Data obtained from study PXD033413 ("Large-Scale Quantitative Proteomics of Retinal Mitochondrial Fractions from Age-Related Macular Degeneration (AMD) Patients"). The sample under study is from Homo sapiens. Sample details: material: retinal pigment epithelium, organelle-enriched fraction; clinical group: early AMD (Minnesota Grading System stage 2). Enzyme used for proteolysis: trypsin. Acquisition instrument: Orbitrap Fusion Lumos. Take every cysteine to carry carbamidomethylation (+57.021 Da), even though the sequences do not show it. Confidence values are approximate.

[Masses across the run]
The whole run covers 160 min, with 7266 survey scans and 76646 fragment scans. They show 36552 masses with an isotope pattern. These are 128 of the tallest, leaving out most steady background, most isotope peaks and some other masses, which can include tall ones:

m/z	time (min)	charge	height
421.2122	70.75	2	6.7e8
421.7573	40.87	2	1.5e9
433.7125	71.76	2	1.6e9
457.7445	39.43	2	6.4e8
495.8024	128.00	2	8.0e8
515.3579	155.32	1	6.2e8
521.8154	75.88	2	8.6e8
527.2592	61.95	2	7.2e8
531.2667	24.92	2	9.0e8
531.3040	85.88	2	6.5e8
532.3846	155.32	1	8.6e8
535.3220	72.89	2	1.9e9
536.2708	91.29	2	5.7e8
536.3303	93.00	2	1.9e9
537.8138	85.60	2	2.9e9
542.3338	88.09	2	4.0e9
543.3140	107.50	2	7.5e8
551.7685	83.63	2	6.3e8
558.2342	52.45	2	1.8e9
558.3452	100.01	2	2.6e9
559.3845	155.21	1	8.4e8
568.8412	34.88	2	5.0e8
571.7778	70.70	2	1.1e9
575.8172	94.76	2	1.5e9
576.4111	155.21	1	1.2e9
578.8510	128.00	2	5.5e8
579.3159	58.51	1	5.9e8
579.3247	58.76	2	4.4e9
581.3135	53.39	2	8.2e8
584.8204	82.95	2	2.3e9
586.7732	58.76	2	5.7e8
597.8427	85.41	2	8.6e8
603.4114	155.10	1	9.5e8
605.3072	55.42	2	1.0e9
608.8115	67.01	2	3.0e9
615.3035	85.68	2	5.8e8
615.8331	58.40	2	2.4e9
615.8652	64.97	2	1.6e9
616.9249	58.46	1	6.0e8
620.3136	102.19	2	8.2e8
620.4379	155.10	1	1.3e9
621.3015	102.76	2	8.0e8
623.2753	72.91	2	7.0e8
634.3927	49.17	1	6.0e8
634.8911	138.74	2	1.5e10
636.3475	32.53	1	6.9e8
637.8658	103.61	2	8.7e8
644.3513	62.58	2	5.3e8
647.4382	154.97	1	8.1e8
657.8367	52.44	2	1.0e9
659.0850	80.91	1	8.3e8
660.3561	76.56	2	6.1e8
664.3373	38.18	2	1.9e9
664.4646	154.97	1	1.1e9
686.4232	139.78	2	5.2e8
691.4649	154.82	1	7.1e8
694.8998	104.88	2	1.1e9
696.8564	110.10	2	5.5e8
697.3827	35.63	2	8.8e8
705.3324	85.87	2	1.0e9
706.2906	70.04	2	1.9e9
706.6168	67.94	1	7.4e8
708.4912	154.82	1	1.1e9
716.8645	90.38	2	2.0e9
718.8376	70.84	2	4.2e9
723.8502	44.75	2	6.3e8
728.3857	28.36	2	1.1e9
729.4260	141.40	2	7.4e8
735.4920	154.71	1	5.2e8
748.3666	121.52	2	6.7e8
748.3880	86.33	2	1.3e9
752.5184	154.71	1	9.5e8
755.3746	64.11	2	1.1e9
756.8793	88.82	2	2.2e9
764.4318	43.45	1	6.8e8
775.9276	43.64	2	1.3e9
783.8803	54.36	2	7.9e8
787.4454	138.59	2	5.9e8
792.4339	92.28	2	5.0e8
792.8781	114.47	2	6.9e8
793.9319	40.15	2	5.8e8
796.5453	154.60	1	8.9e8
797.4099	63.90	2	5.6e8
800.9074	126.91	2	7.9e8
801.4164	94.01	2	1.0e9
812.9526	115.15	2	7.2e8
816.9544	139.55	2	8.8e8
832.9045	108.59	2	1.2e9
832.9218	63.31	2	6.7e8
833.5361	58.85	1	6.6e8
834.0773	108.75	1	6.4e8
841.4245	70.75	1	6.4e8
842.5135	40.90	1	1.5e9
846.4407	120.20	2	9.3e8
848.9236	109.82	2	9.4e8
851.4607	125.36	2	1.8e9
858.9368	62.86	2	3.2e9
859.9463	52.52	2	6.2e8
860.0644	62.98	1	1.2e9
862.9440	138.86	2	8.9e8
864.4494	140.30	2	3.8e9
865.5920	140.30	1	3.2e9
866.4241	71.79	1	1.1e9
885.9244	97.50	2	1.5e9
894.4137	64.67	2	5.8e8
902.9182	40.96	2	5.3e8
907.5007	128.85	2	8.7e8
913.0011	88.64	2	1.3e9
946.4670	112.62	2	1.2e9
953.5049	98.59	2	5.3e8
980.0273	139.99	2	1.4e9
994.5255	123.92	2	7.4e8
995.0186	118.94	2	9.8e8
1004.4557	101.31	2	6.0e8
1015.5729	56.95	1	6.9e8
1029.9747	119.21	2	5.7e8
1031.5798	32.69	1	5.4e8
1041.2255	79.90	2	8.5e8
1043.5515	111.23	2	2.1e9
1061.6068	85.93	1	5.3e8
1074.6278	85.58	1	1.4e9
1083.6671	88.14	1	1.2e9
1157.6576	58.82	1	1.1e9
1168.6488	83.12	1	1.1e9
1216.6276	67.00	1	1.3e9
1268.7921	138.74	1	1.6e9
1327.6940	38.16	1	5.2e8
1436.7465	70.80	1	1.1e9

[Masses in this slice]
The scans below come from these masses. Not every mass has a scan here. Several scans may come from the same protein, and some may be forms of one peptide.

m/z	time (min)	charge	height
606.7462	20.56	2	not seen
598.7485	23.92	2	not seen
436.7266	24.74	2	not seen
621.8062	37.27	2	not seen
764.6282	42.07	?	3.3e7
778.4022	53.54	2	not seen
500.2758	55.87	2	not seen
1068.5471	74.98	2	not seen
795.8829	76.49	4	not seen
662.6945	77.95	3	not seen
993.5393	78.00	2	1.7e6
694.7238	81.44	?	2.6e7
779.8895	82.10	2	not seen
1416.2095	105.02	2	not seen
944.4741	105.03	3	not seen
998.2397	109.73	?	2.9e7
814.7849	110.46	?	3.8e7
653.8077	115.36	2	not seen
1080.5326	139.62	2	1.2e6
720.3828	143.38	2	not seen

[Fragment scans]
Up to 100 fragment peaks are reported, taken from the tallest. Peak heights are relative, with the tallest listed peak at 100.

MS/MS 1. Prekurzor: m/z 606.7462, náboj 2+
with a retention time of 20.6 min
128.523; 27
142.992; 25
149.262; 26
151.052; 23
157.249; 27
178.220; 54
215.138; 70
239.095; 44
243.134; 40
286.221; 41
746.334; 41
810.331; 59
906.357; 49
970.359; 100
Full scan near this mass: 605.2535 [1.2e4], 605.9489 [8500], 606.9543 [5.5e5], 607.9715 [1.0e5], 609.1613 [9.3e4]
Proposed sequence: LECGGSAM[+15.9949]EDK, probability 60%
Peak labels: 970.359 is y9; 215.138 is a2; 810.331 is y8; 906.357 is y9-CH4SO; 746.334 is y8-CH4SO; 243.134 is b2

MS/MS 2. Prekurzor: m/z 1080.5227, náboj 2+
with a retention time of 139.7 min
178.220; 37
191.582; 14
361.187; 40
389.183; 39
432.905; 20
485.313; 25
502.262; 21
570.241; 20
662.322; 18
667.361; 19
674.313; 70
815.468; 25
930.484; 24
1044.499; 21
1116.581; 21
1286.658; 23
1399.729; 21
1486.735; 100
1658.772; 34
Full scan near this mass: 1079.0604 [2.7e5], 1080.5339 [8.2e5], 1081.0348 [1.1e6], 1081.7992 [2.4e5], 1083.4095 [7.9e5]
Proposed sequence: PSGFLGDPCLWDQAEQVLK, probability 90%
Peak labels: 1486.735 is y12; 674.313 is b7; 361.187 is a4; 389.183 is b4; 1658.772 is y14; 815.468 is y7; 930.484 is y8; 1116.581 is y9; 1044.499 is b10; 502.262 is b5

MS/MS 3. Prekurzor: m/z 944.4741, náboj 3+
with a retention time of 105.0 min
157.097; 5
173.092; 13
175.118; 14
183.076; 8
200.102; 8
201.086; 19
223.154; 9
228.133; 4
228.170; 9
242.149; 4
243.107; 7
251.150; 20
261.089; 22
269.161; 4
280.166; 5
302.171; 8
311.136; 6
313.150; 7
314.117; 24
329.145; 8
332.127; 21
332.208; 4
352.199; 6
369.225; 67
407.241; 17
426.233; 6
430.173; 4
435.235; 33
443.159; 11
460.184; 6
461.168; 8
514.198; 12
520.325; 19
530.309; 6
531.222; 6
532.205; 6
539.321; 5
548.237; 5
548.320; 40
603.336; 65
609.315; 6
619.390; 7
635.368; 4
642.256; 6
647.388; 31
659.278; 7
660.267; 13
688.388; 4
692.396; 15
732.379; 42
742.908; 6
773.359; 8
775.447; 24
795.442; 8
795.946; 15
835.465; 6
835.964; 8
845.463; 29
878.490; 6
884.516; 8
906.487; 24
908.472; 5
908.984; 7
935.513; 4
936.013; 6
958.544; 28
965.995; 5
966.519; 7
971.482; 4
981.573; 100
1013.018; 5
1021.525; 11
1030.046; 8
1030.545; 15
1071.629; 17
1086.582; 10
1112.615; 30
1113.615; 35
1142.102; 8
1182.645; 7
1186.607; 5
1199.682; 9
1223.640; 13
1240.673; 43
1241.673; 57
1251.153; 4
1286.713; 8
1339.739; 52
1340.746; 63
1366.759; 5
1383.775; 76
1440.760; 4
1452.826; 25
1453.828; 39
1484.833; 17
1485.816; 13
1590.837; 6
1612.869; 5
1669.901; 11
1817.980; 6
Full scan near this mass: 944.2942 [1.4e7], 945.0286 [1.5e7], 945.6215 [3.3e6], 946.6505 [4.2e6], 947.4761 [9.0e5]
Proposed sequence: EAMEAQIQNFGQTPSQLLIEPHPPR, probability 99%
Peak labels: 1383.775 is y12; 369.225 is y3; 603.336 is y5; 732.379 is y6; 845.463 is y7; 958.544 is y8; 314.117 is b3-H2O; 332.127 is b3; 201.086 is b2; 1484.833 is y13; 1071.629 is y9; 692.396 is y12++; 1030.545 is y18++ iso1; 175.118 is y1; 660.267 is b6; 173.092 is a2; 514.198 is b5-H2O; 1669.901 is y15; 1021.525 is y18-NH3++; 443.159 is b4-H2O; 1086.582 is y19++; 1199.682 is y10; 183.076 is b2-H2O; 1030.046 is y18++; 329.145 is internal EAQ; 1286.713 is y11; 461.168 is b4; 773.359 is b7; 1142.102 is y20-NH3++; 302.171 is y5++; 835.964 is y15++ iso1; 908.984 is y16++; 313.150 is internal PSQ; 1182.645 is y10-NH3; 835.465 is y15++; 426.233 is internal PSQL; 311.136 is internal EAQ-H2O; 742.908 is y13++; 642.256 is b6-H2O; 532.205 is b5; 352.199 is y3-NH3; 460.184 is internal MEAQ; 965.995 is y17++; 539.321 is internal PSQLL; 1366.759 is y12-NH3; 1612.869 is y14
Probably co-isolated: SPLHLVQMPPVIVETAR/2 at m/z 944.03, with 435.235 is b4; 548.320 is b5; 647.388 is b6; 775.447 is b7; 884.516 is y8; 906.487 is b8; 981.573 is y9; 1112.615 is y10; 1240.673 is y11; 1339.739 is y12; 1452.826 is y13

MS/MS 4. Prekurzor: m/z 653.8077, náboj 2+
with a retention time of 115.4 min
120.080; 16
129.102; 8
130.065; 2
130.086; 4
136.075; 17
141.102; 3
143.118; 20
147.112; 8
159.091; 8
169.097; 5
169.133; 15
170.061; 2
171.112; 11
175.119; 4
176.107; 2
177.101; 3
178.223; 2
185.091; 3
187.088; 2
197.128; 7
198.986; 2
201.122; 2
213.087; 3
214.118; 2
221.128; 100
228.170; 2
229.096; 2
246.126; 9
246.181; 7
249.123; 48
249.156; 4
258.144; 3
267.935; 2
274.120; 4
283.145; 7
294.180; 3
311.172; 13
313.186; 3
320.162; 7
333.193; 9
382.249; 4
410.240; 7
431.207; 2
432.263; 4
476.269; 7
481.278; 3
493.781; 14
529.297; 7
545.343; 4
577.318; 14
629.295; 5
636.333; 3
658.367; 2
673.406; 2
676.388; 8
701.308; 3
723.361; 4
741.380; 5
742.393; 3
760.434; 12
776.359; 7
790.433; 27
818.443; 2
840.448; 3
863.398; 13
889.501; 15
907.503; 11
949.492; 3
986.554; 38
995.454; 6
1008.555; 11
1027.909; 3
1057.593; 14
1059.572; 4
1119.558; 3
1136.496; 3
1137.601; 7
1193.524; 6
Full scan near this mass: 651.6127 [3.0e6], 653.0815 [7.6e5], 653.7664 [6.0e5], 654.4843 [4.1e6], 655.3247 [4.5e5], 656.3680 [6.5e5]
Proposed sequence: LGSWSFGDYFK, probability 95%
Peak labels: 143.118 is a2; 136.075 is Y immonium; 120.080 is F immonium; 863.398 is y7; 171.112 is b2; 159.091 is W immonium; 129.102 is y1-H2O; 147.112 is y1; 776.359 is y6; 1193.524 is y10; 629.295 is y5; 130.086 is y1-NH3; 294.180 is y2; 1136.496 is y9; 258.144 is b3

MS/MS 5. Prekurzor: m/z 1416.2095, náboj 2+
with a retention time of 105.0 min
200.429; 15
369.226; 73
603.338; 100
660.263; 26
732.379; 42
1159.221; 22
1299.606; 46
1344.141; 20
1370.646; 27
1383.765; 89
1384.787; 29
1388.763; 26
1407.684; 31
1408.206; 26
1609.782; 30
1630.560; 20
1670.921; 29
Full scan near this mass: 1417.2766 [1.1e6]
Same neutral mass as scan 3, in a different charge state and at about the same time. Recurring here: scan 3's b6, y3, y5, y6 and y12.
Proposed sequence: EAMEAQIQNFGQTPSQLLIEPHPPR, probability 60%
Peak labels: 603.338 is y5; 1383.765 is y12; 369.226 is y3; 732.379 is y6; 1407.684 is p-NH3++; 660.263 is b6

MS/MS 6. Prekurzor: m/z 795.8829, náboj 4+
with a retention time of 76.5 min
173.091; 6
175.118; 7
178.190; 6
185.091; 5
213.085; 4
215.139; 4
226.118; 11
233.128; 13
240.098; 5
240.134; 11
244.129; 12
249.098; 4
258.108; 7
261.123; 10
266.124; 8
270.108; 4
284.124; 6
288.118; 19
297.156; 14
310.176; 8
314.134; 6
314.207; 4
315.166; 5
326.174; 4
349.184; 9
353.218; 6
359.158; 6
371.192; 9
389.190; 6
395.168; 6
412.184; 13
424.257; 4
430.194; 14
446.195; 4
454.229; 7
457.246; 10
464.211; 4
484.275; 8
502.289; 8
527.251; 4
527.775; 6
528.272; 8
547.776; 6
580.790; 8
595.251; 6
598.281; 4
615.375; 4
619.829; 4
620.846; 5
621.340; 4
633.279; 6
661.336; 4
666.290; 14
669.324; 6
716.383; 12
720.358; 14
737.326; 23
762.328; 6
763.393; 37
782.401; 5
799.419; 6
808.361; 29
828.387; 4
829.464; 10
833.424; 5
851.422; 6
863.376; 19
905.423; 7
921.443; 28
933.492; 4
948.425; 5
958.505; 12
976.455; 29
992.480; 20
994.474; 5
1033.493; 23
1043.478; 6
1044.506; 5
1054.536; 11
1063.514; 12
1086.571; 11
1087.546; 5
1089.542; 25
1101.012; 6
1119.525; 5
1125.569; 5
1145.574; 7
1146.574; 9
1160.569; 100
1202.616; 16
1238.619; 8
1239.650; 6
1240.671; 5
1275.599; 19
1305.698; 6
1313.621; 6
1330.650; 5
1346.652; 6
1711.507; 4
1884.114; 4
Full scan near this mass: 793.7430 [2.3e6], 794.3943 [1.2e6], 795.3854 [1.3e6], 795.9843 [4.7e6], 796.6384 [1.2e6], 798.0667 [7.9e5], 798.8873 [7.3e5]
Proposed sequence: HQELETLKDLYNQDDNHQELGSFHIR with an M+1 precursor, probability 90%
Peak labels: 958.505 is y8; 716.383 is y6; 1086.571 is y9; 829.464 is y7; 266.124 is b2; 175.118 is y1; 905.423 is y15++; 1101.012 is y18++; 851.422 is b7; 1043.478 is y17++; 395.168 is b3; 547.776 is b9++; 833.424 is b7-H2O; 249.098 is b2-NH3

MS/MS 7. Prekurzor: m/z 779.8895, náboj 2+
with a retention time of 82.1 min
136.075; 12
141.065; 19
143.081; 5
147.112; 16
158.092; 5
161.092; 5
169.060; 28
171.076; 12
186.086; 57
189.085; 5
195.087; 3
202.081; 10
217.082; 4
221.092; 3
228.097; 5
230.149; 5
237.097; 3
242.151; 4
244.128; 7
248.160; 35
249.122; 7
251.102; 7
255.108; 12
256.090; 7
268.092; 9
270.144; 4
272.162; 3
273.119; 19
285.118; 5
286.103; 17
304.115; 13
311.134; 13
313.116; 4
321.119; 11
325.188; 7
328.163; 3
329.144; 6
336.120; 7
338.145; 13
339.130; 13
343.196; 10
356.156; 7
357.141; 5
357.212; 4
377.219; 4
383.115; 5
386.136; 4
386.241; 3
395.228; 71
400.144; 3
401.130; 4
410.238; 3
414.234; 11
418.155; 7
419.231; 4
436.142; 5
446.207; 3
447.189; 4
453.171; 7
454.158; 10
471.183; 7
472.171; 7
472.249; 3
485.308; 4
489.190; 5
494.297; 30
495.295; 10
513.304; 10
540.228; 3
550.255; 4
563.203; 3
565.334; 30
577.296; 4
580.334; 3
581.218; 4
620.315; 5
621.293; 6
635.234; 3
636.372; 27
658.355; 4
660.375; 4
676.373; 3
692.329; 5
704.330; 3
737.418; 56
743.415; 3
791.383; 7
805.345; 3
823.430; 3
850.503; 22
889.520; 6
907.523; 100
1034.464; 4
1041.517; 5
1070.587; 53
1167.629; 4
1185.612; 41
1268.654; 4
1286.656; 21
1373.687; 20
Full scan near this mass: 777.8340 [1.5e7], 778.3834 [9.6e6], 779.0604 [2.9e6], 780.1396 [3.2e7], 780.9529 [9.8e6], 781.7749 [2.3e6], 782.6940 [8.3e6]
Proposed sequence: ANSTDYGLTAAVFTK, probability 99%
Peak labels: 907.523 is y9; 395.228 is y3; 186.086 is b2; 737.418 is y7; 1070.587 is y10; 1185.612 is y11; 248.160 is y2; 565.334 is y5; 494.297 is y4; 169.060 is b2-NH3; 636.372 is y6; 850.503 is y8; 1286.656 is y12; 1373.687 is y13; 273.119 is b3; 286.103 is internal STD-H2O; 147.112 is y1; 304.115 is internal STD; 171.076 is internal ST-H2O; 255.108 is b3-H2O; 136.075 is Y immonium; 202.081 is internal NS; 343.196 is internal GLTA; 244.128 is internal TAA; 356.156 is b4-H2O; 471.183 is b5-H2O; 472.171 is b5-NH3; 256.090 is b3-NH3; 336.120 is internal DYG; 249.122 is internal FT; 418.155 is internal NSTD; 889.520 is y9-H2O; 230.149 is y2-H2O; 489.190 is b5; 189.085 is internal ST; 158.092 is a2; 161.092 is internal ST-CO; 143.081 is internal AA; 357.141 is b4-NH3; 377.219 is y3-H2O; 1268.654 is y12-H2O; 242.151 is internal AAV; 419.231 is internal AVFT; 217.082 is internal TD; 357.212 is internal LTAA; 272.162 is internal GLT; 635.234 is b6-NH3; 221.092 is internal YG

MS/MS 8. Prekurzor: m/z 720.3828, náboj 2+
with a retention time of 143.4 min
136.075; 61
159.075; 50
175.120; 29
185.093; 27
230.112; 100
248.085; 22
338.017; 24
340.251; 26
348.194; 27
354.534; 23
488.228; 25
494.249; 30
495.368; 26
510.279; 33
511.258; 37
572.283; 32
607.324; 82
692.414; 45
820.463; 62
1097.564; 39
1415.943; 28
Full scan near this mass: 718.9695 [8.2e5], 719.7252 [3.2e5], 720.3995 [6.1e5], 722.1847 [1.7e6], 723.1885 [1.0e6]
Proposed sequence: unidentified

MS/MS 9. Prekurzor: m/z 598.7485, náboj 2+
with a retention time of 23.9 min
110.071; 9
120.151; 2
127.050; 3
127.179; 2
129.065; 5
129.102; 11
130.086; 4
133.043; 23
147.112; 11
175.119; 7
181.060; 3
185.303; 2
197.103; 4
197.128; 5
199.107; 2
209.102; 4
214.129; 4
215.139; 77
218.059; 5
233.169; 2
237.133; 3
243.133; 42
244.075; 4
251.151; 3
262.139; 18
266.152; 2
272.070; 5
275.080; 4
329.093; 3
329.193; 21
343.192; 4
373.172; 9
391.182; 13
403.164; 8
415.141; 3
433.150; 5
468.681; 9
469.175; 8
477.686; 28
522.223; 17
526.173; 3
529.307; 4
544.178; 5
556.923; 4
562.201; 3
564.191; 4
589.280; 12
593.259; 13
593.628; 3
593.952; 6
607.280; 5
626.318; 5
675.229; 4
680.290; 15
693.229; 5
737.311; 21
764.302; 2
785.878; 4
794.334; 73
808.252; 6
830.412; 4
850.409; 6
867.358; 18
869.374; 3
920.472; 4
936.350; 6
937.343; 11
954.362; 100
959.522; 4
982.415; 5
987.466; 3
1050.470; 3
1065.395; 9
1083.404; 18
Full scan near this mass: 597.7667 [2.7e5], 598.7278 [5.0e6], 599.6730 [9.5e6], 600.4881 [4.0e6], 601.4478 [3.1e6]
Proposed sequence: LECGGSAMEDK, probability 99%
Peak labels: 954.362 is y9; 215.139 is a2; 794.334 is y8; 243.133 is b2; 477.686 is y9++; 133.043 is C(cam) immonium; 737.311 is y7; 1083.404 is y10; 262.139 is y2; 522.223 is y4; 680.290 is y6; 391.182 is y3; 593.259 is y5; 129.102 is y1-H2O; 147.112 is y1; 937.343 is y9-NH3; 1065.395 is y10-H2O; 373.172 is y3-H2O; 468.681 is y9-H2O++; 403.164 is b3; 469.175 is y9-NH3++; 936.350 is y9-H2O; 218.059 is internal CG; 275.080 is internal CGG; 130.086 is y1-NH3

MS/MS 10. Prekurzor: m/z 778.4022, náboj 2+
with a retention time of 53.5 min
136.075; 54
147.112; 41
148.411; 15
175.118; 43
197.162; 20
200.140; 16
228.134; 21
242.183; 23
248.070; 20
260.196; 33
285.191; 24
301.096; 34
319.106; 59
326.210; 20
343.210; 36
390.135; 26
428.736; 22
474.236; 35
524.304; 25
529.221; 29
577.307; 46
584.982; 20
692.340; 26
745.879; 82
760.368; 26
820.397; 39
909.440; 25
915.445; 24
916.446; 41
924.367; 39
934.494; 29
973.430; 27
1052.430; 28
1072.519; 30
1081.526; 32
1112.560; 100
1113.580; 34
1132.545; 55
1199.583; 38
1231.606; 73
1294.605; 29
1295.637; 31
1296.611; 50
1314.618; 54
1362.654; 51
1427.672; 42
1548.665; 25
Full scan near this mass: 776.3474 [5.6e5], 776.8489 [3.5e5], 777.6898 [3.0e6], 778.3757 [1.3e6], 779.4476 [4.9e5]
Proposed sequence: KLDSPGYAAETYLK, probability 90%
Peak labels: 1112.560 is y10; 1314.618 is y12; 136.075 is Y immonium; 1296.611 is b12; 147.112 is y1; 1199.583 is y11; 260.196 is y2; 524.304 is y4; 242.183 is b2
Probably co-isolated: KMVDM[+15.9949]LQDSFPAR/2 at m/z 777.37, with 175.118 is y1; 343.210 is y3; 474.236 is b4; 577.307 is y5; 820.397 is y7; 1294.605 is y11

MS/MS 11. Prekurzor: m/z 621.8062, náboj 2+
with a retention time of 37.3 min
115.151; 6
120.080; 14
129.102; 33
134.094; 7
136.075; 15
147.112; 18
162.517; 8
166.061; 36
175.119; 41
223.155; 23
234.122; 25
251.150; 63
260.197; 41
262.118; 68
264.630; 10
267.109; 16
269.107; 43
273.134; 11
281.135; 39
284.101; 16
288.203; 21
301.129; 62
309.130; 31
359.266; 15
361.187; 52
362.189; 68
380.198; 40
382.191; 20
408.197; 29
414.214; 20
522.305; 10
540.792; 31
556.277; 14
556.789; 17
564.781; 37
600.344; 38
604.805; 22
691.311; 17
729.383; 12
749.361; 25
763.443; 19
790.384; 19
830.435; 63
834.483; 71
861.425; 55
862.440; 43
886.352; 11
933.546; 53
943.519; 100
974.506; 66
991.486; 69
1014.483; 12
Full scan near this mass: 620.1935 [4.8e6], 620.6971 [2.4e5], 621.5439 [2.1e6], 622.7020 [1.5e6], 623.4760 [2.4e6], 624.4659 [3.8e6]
Proposed sequence: MHLAVVACGER, probability 99%
Peak labels: 974.506 is y9; 861.425 is y8; 361.187 is y3; 269.107 is b2; 175.119 is y1; 382.191 is b3; 790.384 is y7; 691.311 is y6
Probably co-isolated: GGGHVAQIYAIR/2 at m/z 621.34, with 288.203 is y2; 309.130 is b4; 408.197 is b5; 522.305 is y4; 763.443 is y6; 834.483 is y7; 933.546 is y8

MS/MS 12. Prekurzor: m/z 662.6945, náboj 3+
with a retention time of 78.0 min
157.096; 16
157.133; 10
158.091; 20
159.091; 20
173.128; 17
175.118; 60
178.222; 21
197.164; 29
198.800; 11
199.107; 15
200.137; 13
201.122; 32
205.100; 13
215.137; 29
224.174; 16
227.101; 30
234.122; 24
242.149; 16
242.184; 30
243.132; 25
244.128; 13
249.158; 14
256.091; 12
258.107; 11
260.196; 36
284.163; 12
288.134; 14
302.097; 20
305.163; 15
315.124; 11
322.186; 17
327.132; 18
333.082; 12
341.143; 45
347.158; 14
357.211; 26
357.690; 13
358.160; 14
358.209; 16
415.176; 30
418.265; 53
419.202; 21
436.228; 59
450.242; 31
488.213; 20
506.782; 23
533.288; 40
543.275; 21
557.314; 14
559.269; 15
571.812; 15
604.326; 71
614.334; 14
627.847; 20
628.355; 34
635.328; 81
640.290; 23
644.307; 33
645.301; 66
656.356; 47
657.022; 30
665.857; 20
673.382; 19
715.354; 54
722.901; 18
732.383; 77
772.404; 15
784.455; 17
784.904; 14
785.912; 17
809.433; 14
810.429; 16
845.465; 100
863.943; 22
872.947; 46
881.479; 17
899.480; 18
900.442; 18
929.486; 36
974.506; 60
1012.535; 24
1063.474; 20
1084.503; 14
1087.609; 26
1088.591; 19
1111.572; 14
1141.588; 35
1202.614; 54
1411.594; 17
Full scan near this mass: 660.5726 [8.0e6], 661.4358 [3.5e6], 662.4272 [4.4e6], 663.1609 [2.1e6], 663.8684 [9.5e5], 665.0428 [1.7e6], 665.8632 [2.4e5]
Proposed sequence: KLEGDLKDLELQADSAIK, probability 99%
Peak labels: 845.465 is y8; 732.383 is y7; 604.326 is y6; 974.506 is y9; 715.354 is y7-NH3; 1202.614 is y11; 418.265 is y4; 656.356 is b6; 872.947 is y16++; 533.288 is y5; 260.196 is y2; 929.486 is y17++; 1141.588 is b10; 201.122 is y4-NH3++; 450.242 is b8++; 657.022 is p-NH3+++; 415.176 is internal LEGD; 242.184 is b2; 215.137 is internal LE-CO; 357.211 is internal DLK; 243.132 is internal LE; 506.782 is b9++; 863.943 is b16++; 543.275 is b5; 627.847 is b11++; 302.097 is internal EGD; 665.857 is y12++; 899.480 is b8; 784.455 is b7; 881.479 is b8-H2O; 224.174 is b2-H2O; 242.149 is internal LQ; 784.904 is b14++; 358.160 is internal DLE; 244.128 is internal KD; 357.690 is y7-H2O++

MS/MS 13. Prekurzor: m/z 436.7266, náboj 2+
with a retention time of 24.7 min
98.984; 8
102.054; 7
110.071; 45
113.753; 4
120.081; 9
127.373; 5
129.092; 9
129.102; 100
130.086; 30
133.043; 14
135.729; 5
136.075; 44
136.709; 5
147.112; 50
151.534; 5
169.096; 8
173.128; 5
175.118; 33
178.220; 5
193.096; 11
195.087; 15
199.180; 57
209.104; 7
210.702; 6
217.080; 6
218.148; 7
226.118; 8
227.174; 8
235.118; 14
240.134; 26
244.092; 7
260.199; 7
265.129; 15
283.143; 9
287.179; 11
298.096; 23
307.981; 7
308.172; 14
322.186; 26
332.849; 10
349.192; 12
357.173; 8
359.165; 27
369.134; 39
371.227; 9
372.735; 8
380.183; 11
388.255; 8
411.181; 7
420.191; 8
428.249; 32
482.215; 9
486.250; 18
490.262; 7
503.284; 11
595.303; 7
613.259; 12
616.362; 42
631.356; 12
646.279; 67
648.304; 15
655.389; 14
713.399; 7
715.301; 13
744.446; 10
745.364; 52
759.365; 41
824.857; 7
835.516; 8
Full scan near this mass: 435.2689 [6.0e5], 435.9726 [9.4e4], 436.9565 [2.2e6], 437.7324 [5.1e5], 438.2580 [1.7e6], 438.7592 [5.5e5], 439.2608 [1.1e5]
Proposed sequence: LLCHAMK, probability 99%
Peak labels: 129.102 is y1-H2O; 646.279 is y5; 199.180 is a2; 147.112 is y1; 110.071 is H immonium; 759.365 is y6; 369.134 is internal CHA; 130.086 is y1-NH3; 486.250 is y4; 235.118 is y4-NH3++; 133.043 is C(cam) immonium; 349.192 is y3; 380.183 is y6++; 482.215 is internal LCHA; 227.174 is b2; 595.303 is b5; 411.181 is internal LCH

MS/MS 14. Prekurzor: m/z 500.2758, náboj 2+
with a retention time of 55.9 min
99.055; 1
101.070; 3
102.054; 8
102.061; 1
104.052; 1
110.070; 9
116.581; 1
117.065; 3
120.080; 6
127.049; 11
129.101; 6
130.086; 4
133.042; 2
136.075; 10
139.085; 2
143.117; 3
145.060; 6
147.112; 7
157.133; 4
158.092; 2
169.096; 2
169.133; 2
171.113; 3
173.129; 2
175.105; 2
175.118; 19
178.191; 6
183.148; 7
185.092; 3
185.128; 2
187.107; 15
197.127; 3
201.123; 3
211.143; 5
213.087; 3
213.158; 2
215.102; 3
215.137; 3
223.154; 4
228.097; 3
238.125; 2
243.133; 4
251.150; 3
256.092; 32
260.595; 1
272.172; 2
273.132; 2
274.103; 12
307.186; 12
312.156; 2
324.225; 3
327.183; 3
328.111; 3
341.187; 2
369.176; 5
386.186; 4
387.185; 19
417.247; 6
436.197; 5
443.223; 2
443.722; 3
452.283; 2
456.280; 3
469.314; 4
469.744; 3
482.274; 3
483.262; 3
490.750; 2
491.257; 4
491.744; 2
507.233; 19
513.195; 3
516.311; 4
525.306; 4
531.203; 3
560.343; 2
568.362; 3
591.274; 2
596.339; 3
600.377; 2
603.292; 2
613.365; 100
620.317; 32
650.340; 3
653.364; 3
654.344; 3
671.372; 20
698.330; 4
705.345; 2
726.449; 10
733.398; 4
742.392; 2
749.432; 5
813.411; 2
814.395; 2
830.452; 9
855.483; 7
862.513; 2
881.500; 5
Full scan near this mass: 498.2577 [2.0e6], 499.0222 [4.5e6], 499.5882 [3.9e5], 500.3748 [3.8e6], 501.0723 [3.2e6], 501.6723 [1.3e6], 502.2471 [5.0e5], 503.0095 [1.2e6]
Proposed sequence: GSELPVLER, probability 99%
Peak labels: 613.365 is y5; 256.092 is b3-H2O; 175.118 is y1; 387.185 is b4; 307.186 is y5++; 274.103 is b3; 127.049 is b2-H2O; 726.449 is y6; 102.054 is E immonium; 183.148 is internal LP-CO; 855.483 is y7; 417.247 is y3; 145.060 is b2; 369.176 is b4-H2O; 211.143 is internal LP; 516.311 is y4; 243.133 is internal EL; 197.127 is internal PV; 596.339 is y5-NH3; 215.137 is internal EL-CO; 117.065 is a2; 213.158 is internal VL; 158.092 is y1-NH3; 169.133 is internal PV-CO

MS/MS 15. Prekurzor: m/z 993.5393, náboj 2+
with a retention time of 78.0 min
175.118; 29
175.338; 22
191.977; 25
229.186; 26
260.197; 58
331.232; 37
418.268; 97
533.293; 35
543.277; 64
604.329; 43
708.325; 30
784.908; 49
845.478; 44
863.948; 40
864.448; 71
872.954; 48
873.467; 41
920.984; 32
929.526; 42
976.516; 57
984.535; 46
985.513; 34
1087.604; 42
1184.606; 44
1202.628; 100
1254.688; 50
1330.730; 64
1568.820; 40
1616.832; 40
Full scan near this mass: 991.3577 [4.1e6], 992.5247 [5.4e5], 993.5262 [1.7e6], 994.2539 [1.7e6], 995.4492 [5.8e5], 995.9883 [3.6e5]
The same neutral mass as scan 12, in a different charge state and at about the same time. The peaks in common include that scan's b16++, y2, y4, y5, y6, y8, y11 and y16++.
Proposed sequence: KLEGDLKDLELQADSAIK, probability 99%
Peak labels: 1202.628 is y11; 418.268 is y4; 864.448 is y16-NH3++; 543.277 is b5; 1330.730 is y12; 260.197 is y2; 1254.688 is b11; 784.908 is b14++; 872.954 is y16++; 984.535 is p-H2O++; 845.478 is y8; 1184.606 is y11-H2O; 604.329 is y6; 1087.604 is y10; 863.948 is b16++; 1568.820 is b14; 331.232 is y3; 533.293 is y5; 920.984 is y17-NH3++

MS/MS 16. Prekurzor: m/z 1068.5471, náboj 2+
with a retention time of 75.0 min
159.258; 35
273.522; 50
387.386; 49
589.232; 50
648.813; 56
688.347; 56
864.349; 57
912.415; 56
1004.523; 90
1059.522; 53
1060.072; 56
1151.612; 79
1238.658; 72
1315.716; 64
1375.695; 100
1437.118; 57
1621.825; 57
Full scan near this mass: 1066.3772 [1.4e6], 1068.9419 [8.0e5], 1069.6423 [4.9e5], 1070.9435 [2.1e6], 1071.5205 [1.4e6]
Proposed sequence: ENASIFVHSPHALMLQDVK, probability 60%
Peak labels: 1375.695 is y12; 1151.612 is y10; 1238.658 is y11; 1621.825 is y14

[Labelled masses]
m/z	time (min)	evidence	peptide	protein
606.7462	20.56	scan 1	LECGGSAM[+15.9949]EDK (uncertain)	ALDH1A3, if the peptide is right
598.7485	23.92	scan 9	LECGGSAMEDK	ALDH1A3
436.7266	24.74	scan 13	LLCHAMK	NBEA
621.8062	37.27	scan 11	MHLAVVACGER	GXYLT1
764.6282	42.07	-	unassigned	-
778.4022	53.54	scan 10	KLDSPGYAAETYLK	IFT122
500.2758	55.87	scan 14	GSELPVLER	TARS2
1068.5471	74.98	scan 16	ENASIFVHSPHALMLQDVK (uncertain)	NBEA, if the peptide is right
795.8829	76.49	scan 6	HQELETLKDLYNQDDNHQELGSFHIR with an M+1 precursor	VPS16
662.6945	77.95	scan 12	KLEGDLKDLELQADSAIK	MYH11
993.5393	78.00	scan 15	KLEGDLKDLELQADSAIK	MYH11
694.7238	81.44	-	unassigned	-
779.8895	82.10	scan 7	ANSTDYGLTAAVFTK	ALDH1A3
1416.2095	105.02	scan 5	EAMEAQIQNFGQTPSQLLIEPHPPR (uncertain)	NBEA, if the peptide is right
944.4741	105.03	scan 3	EAMEAQIQNFGQTPSQLLIEPHPPR	NBEA
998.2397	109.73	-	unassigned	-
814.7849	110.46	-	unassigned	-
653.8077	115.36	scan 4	LGSWSFGDYFK	AARS1
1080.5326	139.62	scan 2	PSGFLGDPCLWDQAEQVLK	TARS2
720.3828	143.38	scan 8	unassigned	-

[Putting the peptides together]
- Scans 2 and 14: 2 peptides of Threonine--tRNA ligase, mitochondrial (TARS2, Q9BW92). These scans cover residues 175-183 and 498-516 of its 718 residues.
- Scans 3 and 13: 2 peptides of Neurobeachin (NBEA, Q8NFP9). These scans cover residues 1969-1975 and 2539-2563 of its 2946 residues. Scans 5 and 16 may belong here too.
- Scans 7 and 9: 2 peptides of Retinaldehyde dehydrogenase 3 (ALDH1A3, P47895). These scans cover residues 379-389 and 432-446 of its 512 residues. Scan 1 may belong here too.